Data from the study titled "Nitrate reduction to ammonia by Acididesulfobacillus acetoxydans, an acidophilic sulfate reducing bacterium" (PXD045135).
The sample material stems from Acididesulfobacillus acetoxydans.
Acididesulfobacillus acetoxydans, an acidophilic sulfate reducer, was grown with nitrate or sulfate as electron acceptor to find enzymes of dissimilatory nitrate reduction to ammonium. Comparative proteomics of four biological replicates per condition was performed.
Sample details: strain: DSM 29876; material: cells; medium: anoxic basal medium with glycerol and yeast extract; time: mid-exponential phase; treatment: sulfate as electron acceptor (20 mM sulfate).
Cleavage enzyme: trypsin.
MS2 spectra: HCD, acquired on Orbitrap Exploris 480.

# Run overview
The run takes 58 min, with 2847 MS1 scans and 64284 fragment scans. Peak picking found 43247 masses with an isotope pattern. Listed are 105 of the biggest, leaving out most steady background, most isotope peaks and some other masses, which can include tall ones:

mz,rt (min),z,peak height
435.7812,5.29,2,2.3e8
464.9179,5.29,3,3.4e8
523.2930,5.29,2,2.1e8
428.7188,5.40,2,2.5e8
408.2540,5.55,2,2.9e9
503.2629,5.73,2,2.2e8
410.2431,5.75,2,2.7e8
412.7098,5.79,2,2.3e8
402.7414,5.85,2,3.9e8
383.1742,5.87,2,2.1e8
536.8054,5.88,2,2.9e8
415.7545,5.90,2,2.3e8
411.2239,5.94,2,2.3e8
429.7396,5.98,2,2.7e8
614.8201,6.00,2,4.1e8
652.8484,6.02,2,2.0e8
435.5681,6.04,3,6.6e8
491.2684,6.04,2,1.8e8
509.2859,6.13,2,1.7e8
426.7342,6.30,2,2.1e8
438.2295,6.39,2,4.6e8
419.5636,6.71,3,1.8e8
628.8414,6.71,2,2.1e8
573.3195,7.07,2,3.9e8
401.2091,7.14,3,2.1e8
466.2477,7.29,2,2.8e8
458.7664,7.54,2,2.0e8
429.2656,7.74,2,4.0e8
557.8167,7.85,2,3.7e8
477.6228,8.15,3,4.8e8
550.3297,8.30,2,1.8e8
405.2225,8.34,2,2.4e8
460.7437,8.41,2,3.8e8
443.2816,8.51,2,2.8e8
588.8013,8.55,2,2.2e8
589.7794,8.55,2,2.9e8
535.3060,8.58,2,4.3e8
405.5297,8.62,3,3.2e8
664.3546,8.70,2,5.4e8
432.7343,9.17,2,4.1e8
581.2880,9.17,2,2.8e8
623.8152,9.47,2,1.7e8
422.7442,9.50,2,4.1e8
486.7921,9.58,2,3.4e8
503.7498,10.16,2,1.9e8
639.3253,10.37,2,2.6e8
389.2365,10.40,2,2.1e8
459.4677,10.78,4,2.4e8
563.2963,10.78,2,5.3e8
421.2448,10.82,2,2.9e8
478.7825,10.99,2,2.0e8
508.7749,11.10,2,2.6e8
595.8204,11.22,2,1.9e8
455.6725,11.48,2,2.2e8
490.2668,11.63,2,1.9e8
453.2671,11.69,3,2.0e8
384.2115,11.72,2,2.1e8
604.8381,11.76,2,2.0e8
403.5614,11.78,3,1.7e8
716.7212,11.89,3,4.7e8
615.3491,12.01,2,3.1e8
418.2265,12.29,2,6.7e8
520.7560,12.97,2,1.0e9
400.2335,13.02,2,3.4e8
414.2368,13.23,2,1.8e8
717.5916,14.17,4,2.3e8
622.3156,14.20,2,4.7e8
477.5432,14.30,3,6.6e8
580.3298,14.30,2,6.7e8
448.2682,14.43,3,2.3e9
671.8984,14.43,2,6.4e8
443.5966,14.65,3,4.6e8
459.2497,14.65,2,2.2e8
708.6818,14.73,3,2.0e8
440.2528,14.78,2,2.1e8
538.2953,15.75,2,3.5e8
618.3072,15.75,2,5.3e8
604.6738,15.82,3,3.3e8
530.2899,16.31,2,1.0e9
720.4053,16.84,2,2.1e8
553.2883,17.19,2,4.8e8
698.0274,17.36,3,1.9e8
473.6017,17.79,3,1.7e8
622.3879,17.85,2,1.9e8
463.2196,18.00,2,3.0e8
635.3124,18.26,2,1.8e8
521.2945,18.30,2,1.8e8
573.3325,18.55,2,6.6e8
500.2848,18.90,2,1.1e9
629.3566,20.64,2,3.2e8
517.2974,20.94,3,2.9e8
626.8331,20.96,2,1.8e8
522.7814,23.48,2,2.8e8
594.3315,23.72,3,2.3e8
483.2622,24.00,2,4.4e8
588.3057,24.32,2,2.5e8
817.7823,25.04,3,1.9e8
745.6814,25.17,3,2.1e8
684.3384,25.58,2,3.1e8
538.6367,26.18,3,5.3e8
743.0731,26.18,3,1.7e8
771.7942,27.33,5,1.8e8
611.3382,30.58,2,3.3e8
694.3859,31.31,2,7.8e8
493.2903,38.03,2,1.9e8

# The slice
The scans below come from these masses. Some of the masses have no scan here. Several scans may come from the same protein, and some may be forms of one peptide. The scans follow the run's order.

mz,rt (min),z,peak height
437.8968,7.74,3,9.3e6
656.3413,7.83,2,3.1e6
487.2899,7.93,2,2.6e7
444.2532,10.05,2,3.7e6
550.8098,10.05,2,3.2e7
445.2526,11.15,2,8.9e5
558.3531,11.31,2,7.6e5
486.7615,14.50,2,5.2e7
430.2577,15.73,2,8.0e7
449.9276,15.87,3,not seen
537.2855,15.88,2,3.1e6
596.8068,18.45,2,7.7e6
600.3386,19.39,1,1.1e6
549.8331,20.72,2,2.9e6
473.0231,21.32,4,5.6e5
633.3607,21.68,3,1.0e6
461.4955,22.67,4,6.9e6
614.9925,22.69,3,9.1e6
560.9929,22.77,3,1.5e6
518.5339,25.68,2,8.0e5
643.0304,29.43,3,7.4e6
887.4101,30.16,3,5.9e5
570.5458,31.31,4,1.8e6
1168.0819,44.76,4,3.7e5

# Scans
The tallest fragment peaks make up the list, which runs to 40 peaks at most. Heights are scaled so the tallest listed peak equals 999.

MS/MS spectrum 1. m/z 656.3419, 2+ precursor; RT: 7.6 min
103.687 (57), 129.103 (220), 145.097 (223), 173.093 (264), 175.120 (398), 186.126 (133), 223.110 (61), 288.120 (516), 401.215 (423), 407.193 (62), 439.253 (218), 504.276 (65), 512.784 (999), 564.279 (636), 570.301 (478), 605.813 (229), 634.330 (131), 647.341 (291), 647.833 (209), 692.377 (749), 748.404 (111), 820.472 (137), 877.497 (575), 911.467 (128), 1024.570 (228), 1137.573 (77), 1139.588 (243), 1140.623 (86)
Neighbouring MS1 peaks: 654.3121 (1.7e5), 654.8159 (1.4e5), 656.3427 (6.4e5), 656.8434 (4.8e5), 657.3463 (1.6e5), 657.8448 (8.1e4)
Fragment assignments:
145.097: a2
173.093: b2
175.120: y1
186.126: int(GK)
288.120: b3
401.215: y3
439.253: y7^2
504.276: y8-NH3^2
512.784: y8^2
564.279: y4
570.301: y9^2
605.813: y10^2
647.341: precursor-H2O^2
647.833: precursor-NH3^2
692.377: y5
748.404: b7
820.472: y6
877.497: y7
911.467: b8
1024.570: y8
1137.573: b10
1139.588: y9
Possible peptides:
* TADFGKKYPER (99%)
Protein: Transketolase C-terminal/Pyruvate-ferredoxin oxidoreductase domain II (DEACI_0330, A0A8S0VVK4)

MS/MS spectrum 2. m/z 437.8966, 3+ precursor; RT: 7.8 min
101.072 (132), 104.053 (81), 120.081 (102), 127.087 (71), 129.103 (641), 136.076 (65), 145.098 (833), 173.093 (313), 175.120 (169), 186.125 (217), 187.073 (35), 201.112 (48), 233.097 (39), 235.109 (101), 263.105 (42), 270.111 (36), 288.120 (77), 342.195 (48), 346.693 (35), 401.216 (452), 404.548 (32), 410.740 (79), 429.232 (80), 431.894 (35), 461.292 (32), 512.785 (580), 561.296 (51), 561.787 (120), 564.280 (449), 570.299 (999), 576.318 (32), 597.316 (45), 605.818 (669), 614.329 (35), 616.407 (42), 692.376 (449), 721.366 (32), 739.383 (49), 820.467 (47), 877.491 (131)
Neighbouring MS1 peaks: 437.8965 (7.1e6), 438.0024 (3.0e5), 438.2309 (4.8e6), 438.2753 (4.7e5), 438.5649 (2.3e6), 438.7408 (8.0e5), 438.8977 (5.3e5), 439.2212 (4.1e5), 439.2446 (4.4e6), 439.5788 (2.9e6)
The same neutral mass as scan 1, at another charge and at about the same time. Recurring here: scan 1's y3, y4, y5, y6, y7, y8^2, y9^2 and y10^2.
Fragment assignments:
120.081: imm(F)
136.076: imm(Y)
145.098: a2
173.093: b2
175.120: y1
186.125: int(GK)
187.073: int(AD)
201.112: y3^2
235.109: int(DF-CO)
263.105: int(DF)
270.111: b3-H2O
288.120: b3
342.195: y8^3
346.693: y5^2
401.216: y3
410.740: y6^2
431.894: precursor-H2O^3
461.292: int(FGKK)
512.785: y8^2
561.296: y9-H2O^2
561.787: y9-NH3^2
564.280: y4
570.299: y9^2
605.818: y10^2
692.376: y5
820.467: y6
877.491: y7
Possible peptides:
* TADFGKKYPER (99%)
Protein: Transketolase C-terminal/Pyruvate-ferredoxin oxidoreductase domain II (DEACI_0330, A0A8S0VVK4)

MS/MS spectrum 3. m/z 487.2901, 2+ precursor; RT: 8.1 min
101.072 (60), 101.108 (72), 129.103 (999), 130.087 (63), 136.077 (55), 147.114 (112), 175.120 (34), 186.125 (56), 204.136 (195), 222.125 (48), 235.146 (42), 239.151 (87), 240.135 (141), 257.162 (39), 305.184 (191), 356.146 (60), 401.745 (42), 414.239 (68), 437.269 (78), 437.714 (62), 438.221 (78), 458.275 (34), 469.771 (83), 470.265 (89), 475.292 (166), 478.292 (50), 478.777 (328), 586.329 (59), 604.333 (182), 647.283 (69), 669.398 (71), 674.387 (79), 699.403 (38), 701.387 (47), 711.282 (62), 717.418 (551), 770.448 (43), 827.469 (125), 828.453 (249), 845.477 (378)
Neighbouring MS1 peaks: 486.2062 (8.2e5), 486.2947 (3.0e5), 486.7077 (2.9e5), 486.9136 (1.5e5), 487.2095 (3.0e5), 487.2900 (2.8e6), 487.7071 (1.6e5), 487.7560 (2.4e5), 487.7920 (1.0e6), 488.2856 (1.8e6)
Fragment assignments:
101.072: imm(Q)
101.108: a1
129.103: y1-H2O
130.087: y1-NH3
147.114: y1
186.125: y2-H2O
204.136: y2
239.151: b2-H2O
240.135: b2-NH3
257.162: b2
305.184: y3
414.239: b8^2
475.292: y5
478.777: precursor-NH3^2
586.329: y6-H2O
604.333: y6
669.398: b6
699.403: y7-H2O
717.418: y7
770.448: b7
827.469: b8
828.453: y8-NH3
845.477: y8
Possible peptides:
* KQLEGLTGK (99%)
Protein: Small ribosomal subunit protein uS3 (rpsC, A0A8S0XVA3)

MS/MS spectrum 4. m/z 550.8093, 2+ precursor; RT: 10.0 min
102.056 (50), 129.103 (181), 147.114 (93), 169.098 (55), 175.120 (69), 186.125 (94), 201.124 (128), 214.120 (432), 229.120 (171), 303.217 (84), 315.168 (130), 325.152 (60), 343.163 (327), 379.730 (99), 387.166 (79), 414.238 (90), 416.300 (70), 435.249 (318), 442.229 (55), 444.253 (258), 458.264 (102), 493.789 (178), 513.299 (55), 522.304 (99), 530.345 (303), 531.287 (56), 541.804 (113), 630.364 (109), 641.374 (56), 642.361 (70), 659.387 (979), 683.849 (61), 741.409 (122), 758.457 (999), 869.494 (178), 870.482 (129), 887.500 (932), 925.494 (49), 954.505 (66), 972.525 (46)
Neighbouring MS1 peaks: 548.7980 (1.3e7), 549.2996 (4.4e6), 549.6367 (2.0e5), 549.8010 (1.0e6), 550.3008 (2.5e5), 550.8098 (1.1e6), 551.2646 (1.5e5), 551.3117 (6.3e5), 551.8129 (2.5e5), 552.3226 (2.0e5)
Fragment assignments:
102.056: imm(E)
129.103: y1-H2O
147.114: y1
186.125: a3
201.124: int(VE-CO)
214.120: b3
229.120: int(VE)
303.217: y2
315.168: a4
325.152: b4-H2O
343.163: b4
379.730: y6^2
414.238: a5
416.300: y3
435.249: y7-H2O^2
442.229: b5
444.253: y7^2
493.789: y8^2
513.299: y9-H2O^2
522.304: y9^2
530.345: y4
541.804: precursor-H2O^2
641.374: y5-H2O
642.361: y5-NH3
659.387: y5
758.457: y6
869.494: y7-H2O
887.500: y7
954.505: b9
Possible peptides:
* GGVEVENLRK (99%)
Protein: Small ribosomal subunit protein uS3 (rpsC, A0A8S0XVA3)

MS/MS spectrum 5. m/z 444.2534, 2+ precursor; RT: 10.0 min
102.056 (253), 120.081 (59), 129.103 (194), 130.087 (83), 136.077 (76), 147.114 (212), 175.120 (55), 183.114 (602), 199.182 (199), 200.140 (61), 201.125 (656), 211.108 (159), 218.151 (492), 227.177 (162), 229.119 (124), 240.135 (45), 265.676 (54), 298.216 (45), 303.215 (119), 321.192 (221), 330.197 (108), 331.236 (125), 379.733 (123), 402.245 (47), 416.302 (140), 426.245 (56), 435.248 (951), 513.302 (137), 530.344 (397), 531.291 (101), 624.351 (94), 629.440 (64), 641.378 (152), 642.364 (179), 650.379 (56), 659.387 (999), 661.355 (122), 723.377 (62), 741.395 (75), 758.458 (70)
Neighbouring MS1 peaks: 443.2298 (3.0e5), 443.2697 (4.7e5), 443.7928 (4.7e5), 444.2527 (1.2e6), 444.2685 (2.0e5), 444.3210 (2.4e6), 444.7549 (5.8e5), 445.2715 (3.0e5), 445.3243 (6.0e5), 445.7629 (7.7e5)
Against scan 4, the neutral mass is about 213.11 Da lighter. The two peak together, so the shorter may have broken off the longer in the ion source. Recurring here: that scan's y1, y2, y3, y4, y5, y6 and y6^2. Moved by the same mass: scan 4's b5 to 229.119 (b2 here), b9 to 741.395 (b6 here).
Fragment assignments:
102.056: a1
129.103: y1-H2O
130.087: y1-NH3
147.114: y1
201.125: a2
211.108: b2-H2O
229.119: b2
265.676: y4^2
303.215: y2
321.192: y5-H2O^2
330.197: y5^2
379.733: y6^2
416.302: y3
435.248: precursor-H2O^2
530.344: y4
641.378: y5-H2O
642.364: y5-NH3
659.387: y5
723.377: b6-H2O
741.395: b6
758.458: y6
Possible peptides:
* EVENLRK (99%)
Protein: Small ribosomal subunit protein uS3 (rpsC, A0A8S0XVA3)

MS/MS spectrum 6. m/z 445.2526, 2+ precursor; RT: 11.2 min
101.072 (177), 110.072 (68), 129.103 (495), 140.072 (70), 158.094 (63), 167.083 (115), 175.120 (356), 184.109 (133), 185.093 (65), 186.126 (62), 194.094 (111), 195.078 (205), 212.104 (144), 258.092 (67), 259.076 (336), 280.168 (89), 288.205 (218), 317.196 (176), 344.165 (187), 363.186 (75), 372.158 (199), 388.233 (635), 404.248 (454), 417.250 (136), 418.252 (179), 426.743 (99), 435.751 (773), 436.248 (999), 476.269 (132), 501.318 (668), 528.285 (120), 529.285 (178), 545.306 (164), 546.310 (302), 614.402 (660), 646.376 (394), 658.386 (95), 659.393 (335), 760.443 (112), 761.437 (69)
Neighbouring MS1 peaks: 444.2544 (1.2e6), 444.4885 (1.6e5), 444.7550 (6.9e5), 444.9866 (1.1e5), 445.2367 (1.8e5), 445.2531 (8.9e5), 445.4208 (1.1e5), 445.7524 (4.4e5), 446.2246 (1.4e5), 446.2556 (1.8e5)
Fragment assignments:
101.072: a1
158.094: y1-NH3
175.120: y1
212.104: b2-CH4SO
258.092: b2-H2O
259.076: b2-NH3
317.196: y3
372.158: b3-NH3
388.233: y4
436.248: precursor-H2O^2
501.318: y5
614.402: y6
761.437: y7
Possible peptides:
* QM(ox)ILAAAR (99%)
Protein: Transketolase C-terminal/Pyruvate-ferredoxin oxidoreductase domain II (DEACI_0330, A0A8S0VVK4)

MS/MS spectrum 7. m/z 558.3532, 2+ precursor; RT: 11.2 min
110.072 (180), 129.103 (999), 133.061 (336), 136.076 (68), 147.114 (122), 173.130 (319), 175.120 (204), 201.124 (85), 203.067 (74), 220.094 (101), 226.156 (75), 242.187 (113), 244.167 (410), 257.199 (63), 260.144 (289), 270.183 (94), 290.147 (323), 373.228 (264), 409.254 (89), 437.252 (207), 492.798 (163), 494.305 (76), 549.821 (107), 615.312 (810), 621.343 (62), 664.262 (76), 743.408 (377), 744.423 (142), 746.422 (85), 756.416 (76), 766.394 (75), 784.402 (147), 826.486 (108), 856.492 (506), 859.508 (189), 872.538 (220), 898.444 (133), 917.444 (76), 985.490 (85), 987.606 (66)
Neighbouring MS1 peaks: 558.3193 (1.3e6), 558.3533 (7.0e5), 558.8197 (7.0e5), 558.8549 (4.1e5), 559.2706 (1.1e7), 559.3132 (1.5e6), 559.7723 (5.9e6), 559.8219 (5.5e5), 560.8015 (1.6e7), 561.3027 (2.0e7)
Fragment assignments:
129.103: y1-H2O
147.114: y1
226.156: y2-H2O
244.167: y2
257.199: b2
494.305: y9^2
746.422: y7
859.508: y8
872.538: b8
987.606: y9
Possible peptides:
* KKLFQAGVPK (99%)
Protein: Small ribosomal subunit protein uS3 (rpsC, A0A8S0XVA3)
Likely co-fragmented peptide: MKIKPLDDR [z=2] - y1 175.120, b2 260.144, y2 290.147, b3 373.228, y5 615.312, y6 743.408, b7 826.486, y7 856.492

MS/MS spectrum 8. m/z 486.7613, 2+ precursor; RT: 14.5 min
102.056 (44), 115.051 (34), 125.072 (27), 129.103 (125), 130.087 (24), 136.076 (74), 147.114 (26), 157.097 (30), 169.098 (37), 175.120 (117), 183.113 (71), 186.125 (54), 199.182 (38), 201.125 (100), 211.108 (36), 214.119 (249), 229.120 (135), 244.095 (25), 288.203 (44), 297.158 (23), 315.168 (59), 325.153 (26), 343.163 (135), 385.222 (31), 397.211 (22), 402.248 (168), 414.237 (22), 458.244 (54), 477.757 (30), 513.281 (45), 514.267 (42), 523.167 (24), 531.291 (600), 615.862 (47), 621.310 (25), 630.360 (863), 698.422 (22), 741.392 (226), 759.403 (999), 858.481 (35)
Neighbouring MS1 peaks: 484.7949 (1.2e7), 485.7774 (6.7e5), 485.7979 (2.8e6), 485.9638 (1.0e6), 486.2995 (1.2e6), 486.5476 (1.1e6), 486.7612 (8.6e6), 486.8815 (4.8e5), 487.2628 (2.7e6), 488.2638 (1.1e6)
Relative to scan 4, the neutral mass is about 128.10 Da lighter. Shared peaks include scan 4's b3 and b4. Shifted by that mass: that scan's y2 to 175.120 (y1 here), y3 to 288.203 (y2 here), y4 to 402.248 (y3 here), y5 to 531.291 (y4 here), y6 to 630.360 (y5 here).
Fragment assignments:
102.056: imm(E)
115.051: b2
129.103: int(GV-CO)
157.097: int(GV)
175.120: y1
186.125: a3
201.125: int(VE-CO)
211.108: int(VE-H2O)
214.119: b3
229.120: int(VE)
244.095: int(EN)
288.203: y2
315.168: a4
325.153: b4-H2O
343.163: b4
385.222: y3-NH3
402.248: y3
477.757: precursor-H2O^2
513.281: y4-H2O
514.267: y4-NH3
531.291: y4
630.360: y5
741.392: y6-H2O
759.403: y6
Possible peptides:
* GGVEVENLR (99%)
Protein: Small ribosomal subunit protein uS3 (rpsC, A0A8S0XVA3)

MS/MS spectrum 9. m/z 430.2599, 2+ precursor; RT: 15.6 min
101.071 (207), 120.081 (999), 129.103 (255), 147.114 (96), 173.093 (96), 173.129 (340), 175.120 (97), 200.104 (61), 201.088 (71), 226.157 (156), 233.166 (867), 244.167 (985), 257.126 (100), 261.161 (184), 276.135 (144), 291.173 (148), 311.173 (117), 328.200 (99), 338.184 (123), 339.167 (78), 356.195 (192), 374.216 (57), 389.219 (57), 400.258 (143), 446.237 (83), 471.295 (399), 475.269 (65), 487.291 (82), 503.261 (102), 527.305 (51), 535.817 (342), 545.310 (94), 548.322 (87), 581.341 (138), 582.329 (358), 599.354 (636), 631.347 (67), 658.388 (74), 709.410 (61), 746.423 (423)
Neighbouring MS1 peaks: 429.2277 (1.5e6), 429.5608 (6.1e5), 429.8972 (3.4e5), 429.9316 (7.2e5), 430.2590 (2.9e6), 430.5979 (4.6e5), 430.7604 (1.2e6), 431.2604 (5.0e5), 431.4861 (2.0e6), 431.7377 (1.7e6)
Against scan 7, the neutral mass is about 256.19 Da lighter. Shared peaks include scan 7's y1, y2 and y7.
Fragment assignments:
101.071: imm(Q)
120.081: imm(F)
129.103: y1-H2O
147.114: y1
200.104: int(QA)
226.157: y2-H2O
233.166: a2
244.167: y2
257.126: int(QAG)
261.161: b2
276.135: int(FQ)
356.195: int(QAGV)
389.219: b3
400.258: y4
471.295: y5
582.329: y6-NH3
599.354: y6
746.423: y7
Possible peptides:
* LFQAGVPK (99%)
Protein: Small ribosomal subunit protein uS3 (rpsC, A0A8S0XVA3)

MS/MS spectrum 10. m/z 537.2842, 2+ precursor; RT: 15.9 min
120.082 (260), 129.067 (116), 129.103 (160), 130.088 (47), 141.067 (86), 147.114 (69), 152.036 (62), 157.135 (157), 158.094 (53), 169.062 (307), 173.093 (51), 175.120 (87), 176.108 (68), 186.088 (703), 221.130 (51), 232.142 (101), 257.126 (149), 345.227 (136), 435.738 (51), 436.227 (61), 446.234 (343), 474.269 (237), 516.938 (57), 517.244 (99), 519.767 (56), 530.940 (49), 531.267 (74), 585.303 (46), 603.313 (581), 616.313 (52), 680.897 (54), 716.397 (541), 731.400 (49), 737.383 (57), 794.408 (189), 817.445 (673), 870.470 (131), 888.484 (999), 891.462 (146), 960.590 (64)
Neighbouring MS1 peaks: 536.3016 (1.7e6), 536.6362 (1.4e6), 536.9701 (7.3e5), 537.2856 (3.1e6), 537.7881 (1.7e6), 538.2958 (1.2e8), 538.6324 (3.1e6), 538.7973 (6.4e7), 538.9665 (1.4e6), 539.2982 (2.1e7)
Fragment assignments:
158.094: a2
169.062: b2-NH3
173.093: int(AT)
175.120: y1
186.088: b2
232.142: y2
257.126: b3
345.227: y3
435.738: y8-H2O^2
436.227: y8-NH3^2
474.269: y4
585.303: y5-H2O
603.313: y5
716.397: y6
817.445: y7
870.470: y8-H2O
888.484: y8
Possible peptides:
* GQATLEEIGR (99%)
Protein: Ribosome biogenesis GTPase A (DEACI_0885, A0A8S0XCP4)

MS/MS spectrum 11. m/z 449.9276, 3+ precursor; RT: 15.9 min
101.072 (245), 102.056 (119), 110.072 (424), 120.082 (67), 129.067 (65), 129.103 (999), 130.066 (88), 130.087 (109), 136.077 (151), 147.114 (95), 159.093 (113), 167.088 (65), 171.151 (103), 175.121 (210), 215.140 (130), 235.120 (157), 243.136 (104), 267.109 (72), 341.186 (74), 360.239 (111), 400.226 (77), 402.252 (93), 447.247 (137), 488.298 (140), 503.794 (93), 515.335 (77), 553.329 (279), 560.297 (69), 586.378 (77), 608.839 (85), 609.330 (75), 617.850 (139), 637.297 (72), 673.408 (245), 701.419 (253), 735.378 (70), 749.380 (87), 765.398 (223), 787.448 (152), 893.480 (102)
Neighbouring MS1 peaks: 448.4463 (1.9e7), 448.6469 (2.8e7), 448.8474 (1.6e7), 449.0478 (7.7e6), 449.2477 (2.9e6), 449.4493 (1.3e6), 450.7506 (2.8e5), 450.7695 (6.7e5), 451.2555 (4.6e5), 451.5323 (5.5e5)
Fragment assignments:
102.056: imm(E)
120.082: imm(F)
175.121: y1
215.140: a2
243.136: b2
447.247: y7^2
503.794: y8^2
553.329: y9^2
608.839: y10-H2O^2
609.330: y10-NH3^2
617.850: y10^2
637.297: y5
765.398: y6
893.480: y7
Possible peptides:
* LEVLKKEDFAR (99%)
Protein: Methyltransferase (DEACI_1618, A0A8S0Y4Y1)
Likely co-fragmented peptide: INSALGLRG [z=2] - y4 402.252, y5 515.335, y7 673.408, y8 787.448

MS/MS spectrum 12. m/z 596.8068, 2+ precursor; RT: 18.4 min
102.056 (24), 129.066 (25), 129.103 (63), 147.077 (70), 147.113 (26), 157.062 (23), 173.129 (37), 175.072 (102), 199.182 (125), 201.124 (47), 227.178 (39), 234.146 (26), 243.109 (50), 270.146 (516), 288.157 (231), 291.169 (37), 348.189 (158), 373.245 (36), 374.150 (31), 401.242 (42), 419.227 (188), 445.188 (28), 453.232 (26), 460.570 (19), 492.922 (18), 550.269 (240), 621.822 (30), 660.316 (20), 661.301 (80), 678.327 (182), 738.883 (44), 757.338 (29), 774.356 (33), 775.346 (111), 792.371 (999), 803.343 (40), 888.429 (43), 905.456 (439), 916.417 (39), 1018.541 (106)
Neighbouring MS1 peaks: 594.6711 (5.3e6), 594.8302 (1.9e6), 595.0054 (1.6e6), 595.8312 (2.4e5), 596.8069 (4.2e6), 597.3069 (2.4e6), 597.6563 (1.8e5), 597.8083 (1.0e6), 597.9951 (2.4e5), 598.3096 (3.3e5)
Fragment assignments:
129.066: int(AG)
129.103: y1-H2O
147.077: a2
147.113: y1
157.062: b2-H2O
173.129: int(SL-CO)
175.072: b2
199.182: int(LI-CO)
201.124: int(SL)
227.178: int(LI)
234.146: y2
243.109: int(NQ)
270.146: b3-H2O
288.157: b3
291.169: y3
348.189: y4
373.245: a4
374.150: int(NQM)
401.242: b4
419.227: y5
445.188: int(NQMA)
453.232: y9^2
550.269: y6
660.316: y7-H2O
661.301: y7-NH3
678.327: y7
774.356: y8-H2O
775.346: y8-NH3
792.371: y8
888.429: y9-NH3
905.456: y9
1018.541: y10
Possible peptides:
* SSLINQMAGGSK (99%)
Protein: Ribosome biogenesis GTPase A (DEACI_0885, A0A8S0XCP4)

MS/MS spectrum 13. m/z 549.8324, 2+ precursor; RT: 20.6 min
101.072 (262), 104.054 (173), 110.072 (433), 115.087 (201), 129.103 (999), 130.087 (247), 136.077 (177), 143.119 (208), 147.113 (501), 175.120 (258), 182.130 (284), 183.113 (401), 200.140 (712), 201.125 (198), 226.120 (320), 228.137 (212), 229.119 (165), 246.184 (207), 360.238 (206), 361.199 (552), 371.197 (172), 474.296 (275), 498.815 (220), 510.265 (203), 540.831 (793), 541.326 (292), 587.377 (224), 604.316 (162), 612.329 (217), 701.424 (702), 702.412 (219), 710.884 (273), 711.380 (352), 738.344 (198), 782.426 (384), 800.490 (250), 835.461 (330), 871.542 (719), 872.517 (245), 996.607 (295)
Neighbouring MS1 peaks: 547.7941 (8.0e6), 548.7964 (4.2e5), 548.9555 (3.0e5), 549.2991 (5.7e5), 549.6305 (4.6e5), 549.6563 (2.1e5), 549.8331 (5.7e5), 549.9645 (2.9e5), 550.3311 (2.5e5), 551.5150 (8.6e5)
Fragment assignments:
101.072: a1
129.103: y1-H2O
130.087: y1-NH3
147.113: y1
200.140: a2
228.137: b2
246.184: y2
474.296: y4
540.831: precursor-H2O^2
541.326: precursor-NH3^2
587.377: y5
701.424: y6
800.490: y7
835.461: b8-H2O
871.542: y8
Possible peptides:
* QVAVNIVEVK (99%)
Protein: Small ribosomal subunit protein uS3 (rpsC, A0A8S0XVA3)

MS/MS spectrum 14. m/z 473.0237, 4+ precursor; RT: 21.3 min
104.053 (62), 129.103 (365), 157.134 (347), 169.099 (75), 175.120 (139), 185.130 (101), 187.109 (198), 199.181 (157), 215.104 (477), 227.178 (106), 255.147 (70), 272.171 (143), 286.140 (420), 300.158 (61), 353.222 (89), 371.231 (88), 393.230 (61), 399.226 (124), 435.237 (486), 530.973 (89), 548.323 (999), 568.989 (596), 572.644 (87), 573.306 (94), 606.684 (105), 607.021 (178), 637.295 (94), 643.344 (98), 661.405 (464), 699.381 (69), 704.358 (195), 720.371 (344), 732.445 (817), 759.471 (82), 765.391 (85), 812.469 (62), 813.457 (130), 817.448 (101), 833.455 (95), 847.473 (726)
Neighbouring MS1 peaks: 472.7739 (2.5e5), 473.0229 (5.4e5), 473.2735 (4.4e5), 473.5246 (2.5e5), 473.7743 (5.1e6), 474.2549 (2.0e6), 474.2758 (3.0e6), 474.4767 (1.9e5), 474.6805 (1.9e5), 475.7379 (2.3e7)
Relative to scan 11, the neutral mass is about 541.30 Da heavier. The peaks in common include that scan's y1, y5 and y6.
Fragment assignments:
157.134: a2
175.120: y1
185.130: b2
393.230: y3
530.973: y13^3
568.989: y14^3
606.684: y15^3
607.021: y15^3+i
637.295: y5
765.391: y6
813.457: b14-H2O^2
Possible peptides:
* ALNSRLEVLKKEDFAR (90%)
Protein: Methyltransferase (DEACI_1618, A0A8S0Y4Y1)

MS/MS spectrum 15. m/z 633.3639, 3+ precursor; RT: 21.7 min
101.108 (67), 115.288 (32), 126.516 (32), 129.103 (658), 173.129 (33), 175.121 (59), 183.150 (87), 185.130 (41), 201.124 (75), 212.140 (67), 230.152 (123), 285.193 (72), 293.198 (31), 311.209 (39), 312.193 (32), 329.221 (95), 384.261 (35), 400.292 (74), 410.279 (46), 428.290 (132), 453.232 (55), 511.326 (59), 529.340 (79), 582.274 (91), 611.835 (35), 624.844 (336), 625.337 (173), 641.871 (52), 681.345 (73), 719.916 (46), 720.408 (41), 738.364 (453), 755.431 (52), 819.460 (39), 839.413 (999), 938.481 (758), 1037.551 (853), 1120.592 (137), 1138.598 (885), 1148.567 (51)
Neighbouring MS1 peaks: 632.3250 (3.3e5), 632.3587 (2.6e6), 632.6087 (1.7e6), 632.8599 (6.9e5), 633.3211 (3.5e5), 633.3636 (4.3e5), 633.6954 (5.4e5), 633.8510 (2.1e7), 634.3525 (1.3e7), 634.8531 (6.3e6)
Fragment assignments:
101.108: imm(K)
175.121: y1
641.871: y11^2
719.916: y13^2
755.431: y14^2
819.460: y15^2
Possible peptides:
* LFQAGVPKVEIERAANR (90%)
Protein: Small ribosomal subunit protein uS3 (rpsC, A0A8S0XVA3)
Likely co-fragmented peptide: KTVVTGVEMFR [z=2] - b2 230.152, b3 329.221, b4 428.290, y3 453.232, b5 529.340, y4 582.274, y5 681.345, y6 738.364, y7 839.413, y8 938.481, y9 1037.551, y10 1138.598

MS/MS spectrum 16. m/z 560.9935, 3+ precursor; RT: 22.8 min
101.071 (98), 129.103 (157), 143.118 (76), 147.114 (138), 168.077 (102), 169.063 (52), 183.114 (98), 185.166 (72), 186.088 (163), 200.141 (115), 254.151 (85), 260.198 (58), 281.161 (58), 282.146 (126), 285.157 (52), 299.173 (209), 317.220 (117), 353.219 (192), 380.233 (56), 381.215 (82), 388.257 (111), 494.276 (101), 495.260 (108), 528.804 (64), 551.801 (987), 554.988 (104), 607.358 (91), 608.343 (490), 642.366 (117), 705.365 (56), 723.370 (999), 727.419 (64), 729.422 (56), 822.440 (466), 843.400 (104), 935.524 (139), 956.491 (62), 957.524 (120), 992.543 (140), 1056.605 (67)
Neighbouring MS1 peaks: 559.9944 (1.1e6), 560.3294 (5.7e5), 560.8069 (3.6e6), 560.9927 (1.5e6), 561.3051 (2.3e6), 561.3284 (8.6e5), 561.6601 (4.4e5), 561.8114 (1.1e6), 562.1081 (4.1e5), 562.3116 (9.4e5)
Fragment assignments:
101.071: a1
200.141: a2
281.161: b3-H2O
282.146: b3-NH3
285.157: int(AVN)
299.173: b3
380.233: b4-H2O
381.215: b4-NH3
494.276: b5-H2O
495.260: b5-NH3
528.804: y9^2
554.988: precursor-H2O^3
607.358: b6-H2O
608.343: b6-NH3
642.366: y11^2
727.419: y13^2
729.422: y6
935.524: b9-NH3
957.524: y8
1056.605: y9
Possible peptides:
* QVAVNIVEVKKPELD (90%)
Protein: Small ribosomal subunit protein uS3 (rpsC, A0A8S0XVA3)

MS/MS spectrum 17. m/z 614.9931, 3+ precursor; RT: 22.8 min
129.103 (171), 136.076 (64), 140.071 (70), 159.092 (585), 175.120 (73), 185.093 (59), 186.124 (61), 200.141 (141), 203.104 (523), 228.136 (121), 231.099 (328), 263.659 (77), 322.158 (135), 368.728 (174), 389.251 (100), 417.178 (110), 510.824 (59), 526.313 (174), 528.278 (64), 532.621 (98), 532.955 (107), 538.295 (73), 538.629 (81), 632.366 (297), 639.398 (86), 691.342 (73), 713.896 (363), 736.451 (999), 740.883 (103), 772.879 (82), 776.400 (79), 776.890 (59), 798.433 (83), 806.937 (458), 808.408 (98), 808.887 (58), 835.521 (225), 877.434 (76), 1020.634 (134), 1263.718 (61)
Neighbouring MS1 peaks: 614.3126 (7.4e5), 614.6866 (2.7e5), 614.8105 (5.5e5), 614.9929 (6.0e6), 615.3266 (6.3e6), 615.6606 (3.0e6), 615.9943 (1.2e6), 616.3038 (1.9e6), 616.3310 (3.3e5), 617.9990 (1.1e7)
Fragment assignments:
136.076: imm(Y)
159.092: imm(W)
175.120: y1
186.124: y3-H2O^2
203.104: a2
231.099: b2
263.659: y4^2
368.728: y6^2
389.251: y3
417.178: b3
510.824: y9^2
526.313: y4
538.295: y13^3
538.629: y13^3+i
632.366: y11^2
639.398: y5
713.896: y12^2
736.451: y6
798.433: y13-NH3^2
806.937: y13^2
835.521: y7
1020.634: y9
1263.718: y11
Possible peptides:
* TEWYNEGKVPLHTLR (99%)
Protein: Small ribosomal subunit protein uS3 (rpsC, A0A8S0XVA3)

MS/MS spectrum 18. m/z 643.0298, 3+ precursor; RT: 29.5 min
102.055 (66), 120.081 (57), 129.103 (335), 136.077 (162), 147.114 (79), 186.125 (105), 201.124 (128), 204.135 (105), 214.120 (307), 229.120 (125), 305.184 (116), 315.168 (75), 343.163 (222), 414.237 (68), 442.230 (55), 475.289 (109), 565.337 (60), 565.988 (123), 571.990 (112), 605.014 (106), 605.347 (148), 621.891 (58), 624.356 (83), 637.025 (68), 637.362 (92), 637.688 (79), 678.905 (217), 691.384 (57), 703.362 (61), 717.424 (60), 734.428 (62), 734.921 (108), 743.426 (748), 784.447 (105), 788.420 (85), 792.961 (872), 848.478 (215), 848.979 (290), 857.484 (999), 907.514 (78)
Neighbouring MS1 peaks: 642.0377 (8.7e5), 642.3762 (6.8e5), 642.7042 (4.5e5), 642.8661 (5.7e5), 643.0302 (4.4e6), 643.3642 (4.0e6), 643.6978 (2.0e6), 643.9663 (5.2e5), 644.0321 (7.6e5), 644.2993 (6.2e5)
Against scan 4, the neutral mass is about 826.46 Da heavier. Recurring here: that scan's b3, b4, b5 and y1. Moved by the same mass, divided by the ion's charge: that scan's y6^2 to 792.961 (y14^2 here), y7^2 to 857.484 (y15^2 here).
Fragment assignments:
102.055: imm(E)
129.103: y1-H2O
147.114: y1
186.125: a3
201.124: y4-NH3^2
204.135: y2
214.120: b3
229.120: int(VE)
305.184: y3
315.168: a4
343.163: b4
414.237: y8-H2O^2
442.230: b5
475.289: y5
565.337: y10^2
571.990: y15^3
605.014: y16^3
605.347: y16^3+i
637.025: precursor-H2O^3
637.362: precursor-H2O^3+i
678.905: y12^2
717.424: y7
734.428: y13-H2O^2
734.921: y13-NH3^2
743.426: y13^2
784.447: y14-NH3^2
792.961: y14^2
848.478: y15-H2O^2
848.979: y15-H2O^2+i
857.484: y15^2
Possible peptides:
* GGVEVENLRKQLEGLTGK (99%)
Protein: Small ribosomal subunit protein uS3 (rpsC, A0A8S0XVA3)

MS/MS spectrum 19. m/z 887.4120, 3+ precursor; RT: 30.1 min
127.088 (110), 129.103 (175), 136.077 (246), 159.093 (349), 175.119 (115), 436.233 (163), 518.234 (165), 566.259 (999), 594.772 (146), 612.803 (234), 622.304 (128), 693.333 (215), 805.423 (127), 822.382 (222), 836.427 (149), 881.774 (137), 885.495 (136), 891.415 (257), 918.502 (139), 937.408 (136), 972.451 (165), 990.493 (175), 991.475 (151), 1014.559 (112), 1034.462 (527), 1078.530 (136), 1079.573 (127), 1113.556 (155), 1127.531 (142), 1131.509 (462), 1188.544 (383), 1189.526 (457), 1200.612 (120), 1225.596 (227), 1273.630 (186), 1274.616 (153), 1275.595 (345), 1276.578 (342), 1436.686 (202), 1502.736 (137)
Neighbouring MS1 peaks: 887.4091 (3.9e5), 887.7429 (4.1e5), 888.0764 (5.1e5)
Fragment assignments:
159.093: imm(W)
175.119: y1
436.233: y3
566.259: y10^2
594.772: y11^2
622.304: y5
693.333: y6
822.382: y7
937.408: y8
972.451: b12
1034.462: y9
1131.509: y10
1188.544: y11
Possible peptides:
* AASIDGGSAGNAWGGLSGPPDEAADNFR (90%)
Protein: Bacterial transferase hexapeptide (Six repeats) (DEACI_0261, A0A8S0Y1M0)

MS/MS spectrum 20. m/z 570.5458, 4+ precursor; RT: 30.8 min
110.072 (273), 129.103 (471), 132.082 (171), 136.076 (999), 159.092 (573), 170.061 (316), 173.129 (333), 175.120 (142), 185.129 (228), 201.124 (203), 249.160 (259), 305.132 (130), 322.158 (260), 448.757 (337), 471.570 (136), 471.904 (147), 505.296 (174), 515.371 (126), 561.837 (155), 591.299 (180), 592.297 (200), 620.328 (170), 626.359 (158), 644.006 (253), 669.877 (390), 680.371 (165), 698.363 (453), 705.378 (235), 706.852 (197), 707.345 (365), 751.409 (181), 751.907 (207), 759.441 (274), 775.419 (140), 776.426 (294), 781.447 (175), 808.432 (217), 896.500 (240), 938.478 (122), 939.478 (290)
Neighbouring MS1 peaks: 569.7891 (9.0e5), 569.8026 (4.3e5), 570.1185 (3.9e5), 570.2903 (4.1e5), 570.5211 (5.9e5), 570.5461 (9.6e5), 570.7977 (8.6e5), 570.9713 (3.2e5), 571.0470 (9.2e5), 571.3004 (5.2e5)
Fragment assignments:
110.072: imm(H)
136.076: imm(Y)
159.092: imm(W)
175.120: y1
322.158: a2
448.757: y7^2
505.296: y8^2
515.371: y4
561.837: y9^2
620.328: y15^3
626.359: y10^2
644.006: y16^3
669.877: y11^2
698.363: y17^3
751.409: y12^2
751.907: y12^2+i
759.441: y6
808.432: y13^2
896.500: y7
Possible peptides:
* WYADKNYSELLHEDLKVR (99%)
Protein: Small ribosomal subunit protein uS3 (rpsC, A0A8S0XVA3)

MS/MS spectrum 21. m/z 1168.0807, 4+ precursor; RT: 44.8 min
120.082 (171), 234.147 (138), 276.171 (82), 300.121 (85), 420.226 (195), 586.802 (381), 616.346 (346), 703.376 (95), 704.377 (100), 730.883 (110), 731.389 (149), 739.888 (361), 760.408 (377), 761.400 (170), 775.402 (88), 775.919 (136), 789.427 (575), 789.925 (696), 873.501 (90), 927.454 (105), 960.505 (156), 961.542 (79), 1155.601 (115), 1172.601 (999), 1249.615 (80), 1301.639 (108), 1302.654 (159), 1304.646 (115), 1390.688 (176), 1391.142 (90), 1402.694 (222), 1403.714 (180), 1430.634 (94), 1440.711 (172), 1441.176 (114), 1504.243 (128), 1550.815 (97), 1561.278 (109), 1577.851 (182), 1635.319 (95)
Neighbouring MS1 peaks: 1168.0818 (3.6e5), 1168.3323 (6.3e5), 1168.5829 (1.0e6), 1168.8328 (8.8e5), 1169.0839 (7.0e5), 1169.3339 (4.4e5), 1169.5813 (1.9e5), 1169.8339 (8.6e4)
Fragment assignments: no ion series assigned
Possible peptides: unidentified

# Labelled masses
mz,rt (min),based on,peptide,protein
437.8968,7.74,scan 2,TADFGKKYPER,Transketolase C-terminal/Pyruvate-ferredoxin oxidoreductase domain II (A0A8S0VVK4)
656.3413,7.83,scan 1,TADFGKKYPER,Transketolase C-terminal/Pyruvate-ferredoxin oxidoreductase domain II (A0A8S0VVK4)
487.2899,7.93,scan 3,KQLEGLTGK,rpsC
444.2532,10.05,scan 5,EVENLRK,rpsC
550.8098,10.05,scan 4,GGVEVENLRK,rpsC
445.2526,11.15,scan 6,QM(ox)ILAAAR,Transketolase C-terminal/Pyruvate-ferredoxin oxidoreductase domain II (A0A8S0VVK4)
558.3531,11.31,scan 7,KKLFQAGVPK,rpsC
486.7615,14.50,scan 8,GGVEVENLR,rpsC
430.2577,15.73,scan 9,LFQAGVPK,rpsC
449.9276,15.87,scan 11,LEVLKKEDFAR,Methyltransferase (A0A8S0Y4Y1)
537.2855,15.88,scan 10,GQATLEEIGR,Ribosome biogenesis GTPase A (A0A8S0XCP4)
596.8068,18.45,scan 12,SSLINQMAGGSK,Ribosome biogenesis GTPase A (A0A8S0XCP4)
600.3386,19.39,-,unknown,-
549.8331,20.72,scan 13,QVAVNIVEVK,rpsC
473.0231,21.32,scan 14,ALNSRLEVLKKEDFAR,Methyltransferase (A0A8S0Y4Y1)
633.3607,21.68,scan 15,LFQAGVPKVEIERAANR,rpsC
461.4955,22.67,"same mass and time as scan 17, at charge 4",TEWYNEGKVPLHTLR,rpsC
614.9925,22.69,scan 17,TEWYNEGKVPLHTLR,rpsC
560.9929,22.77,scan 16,QVAVNIVEVKKPELD,rpsC
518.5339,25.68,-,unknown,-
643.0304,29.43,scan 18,GGVEVENLRKQLEGLTGK,rpsC
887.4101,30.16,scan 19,AASIDGGSAGNAWGGLSGPPDEAADNFR,Bacterial transferase hexapeptide (Six repeats) (A0A8S0Y1M0)
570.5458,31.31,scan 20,WYADKNYSELLHEDLKVR,rpsC
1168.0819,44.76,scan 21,unknown,-

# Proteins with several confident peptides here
- Scans 1, 2 and 6: 2 peptides of Transketolase C-terminal/Pyruvate-ferredoxin oxidoreductase domain II (DEACI_0330, A0A8S0VVK4). These scans cover residues 38-48 and 147-154 of its 313 residues.
- Scans 3, 4, 5, 7, 8, 9, 13, 15, 16, 17, 18 and 20: 12 peptides of Small ribosomal subunit protein uS3 (rpsC, A0A8S0XVA3). These scans cover residues 22-39, 44-62, 79-111 and 164-178 of its 219 residues.
- Scans 10 and 12: 2 peptides of Ribosome biogenesis GTPase A (DEACI_0885, A0A8S0XCP4). These scans cover residues 133-144 and 227-236 of its 273 residues.
- Scans 11 and 14: 2 peptides of Methyltransferase (DEACI_1618, A0A8S0Y4Y1). These scans cover residues 2-17 of its 473 residues.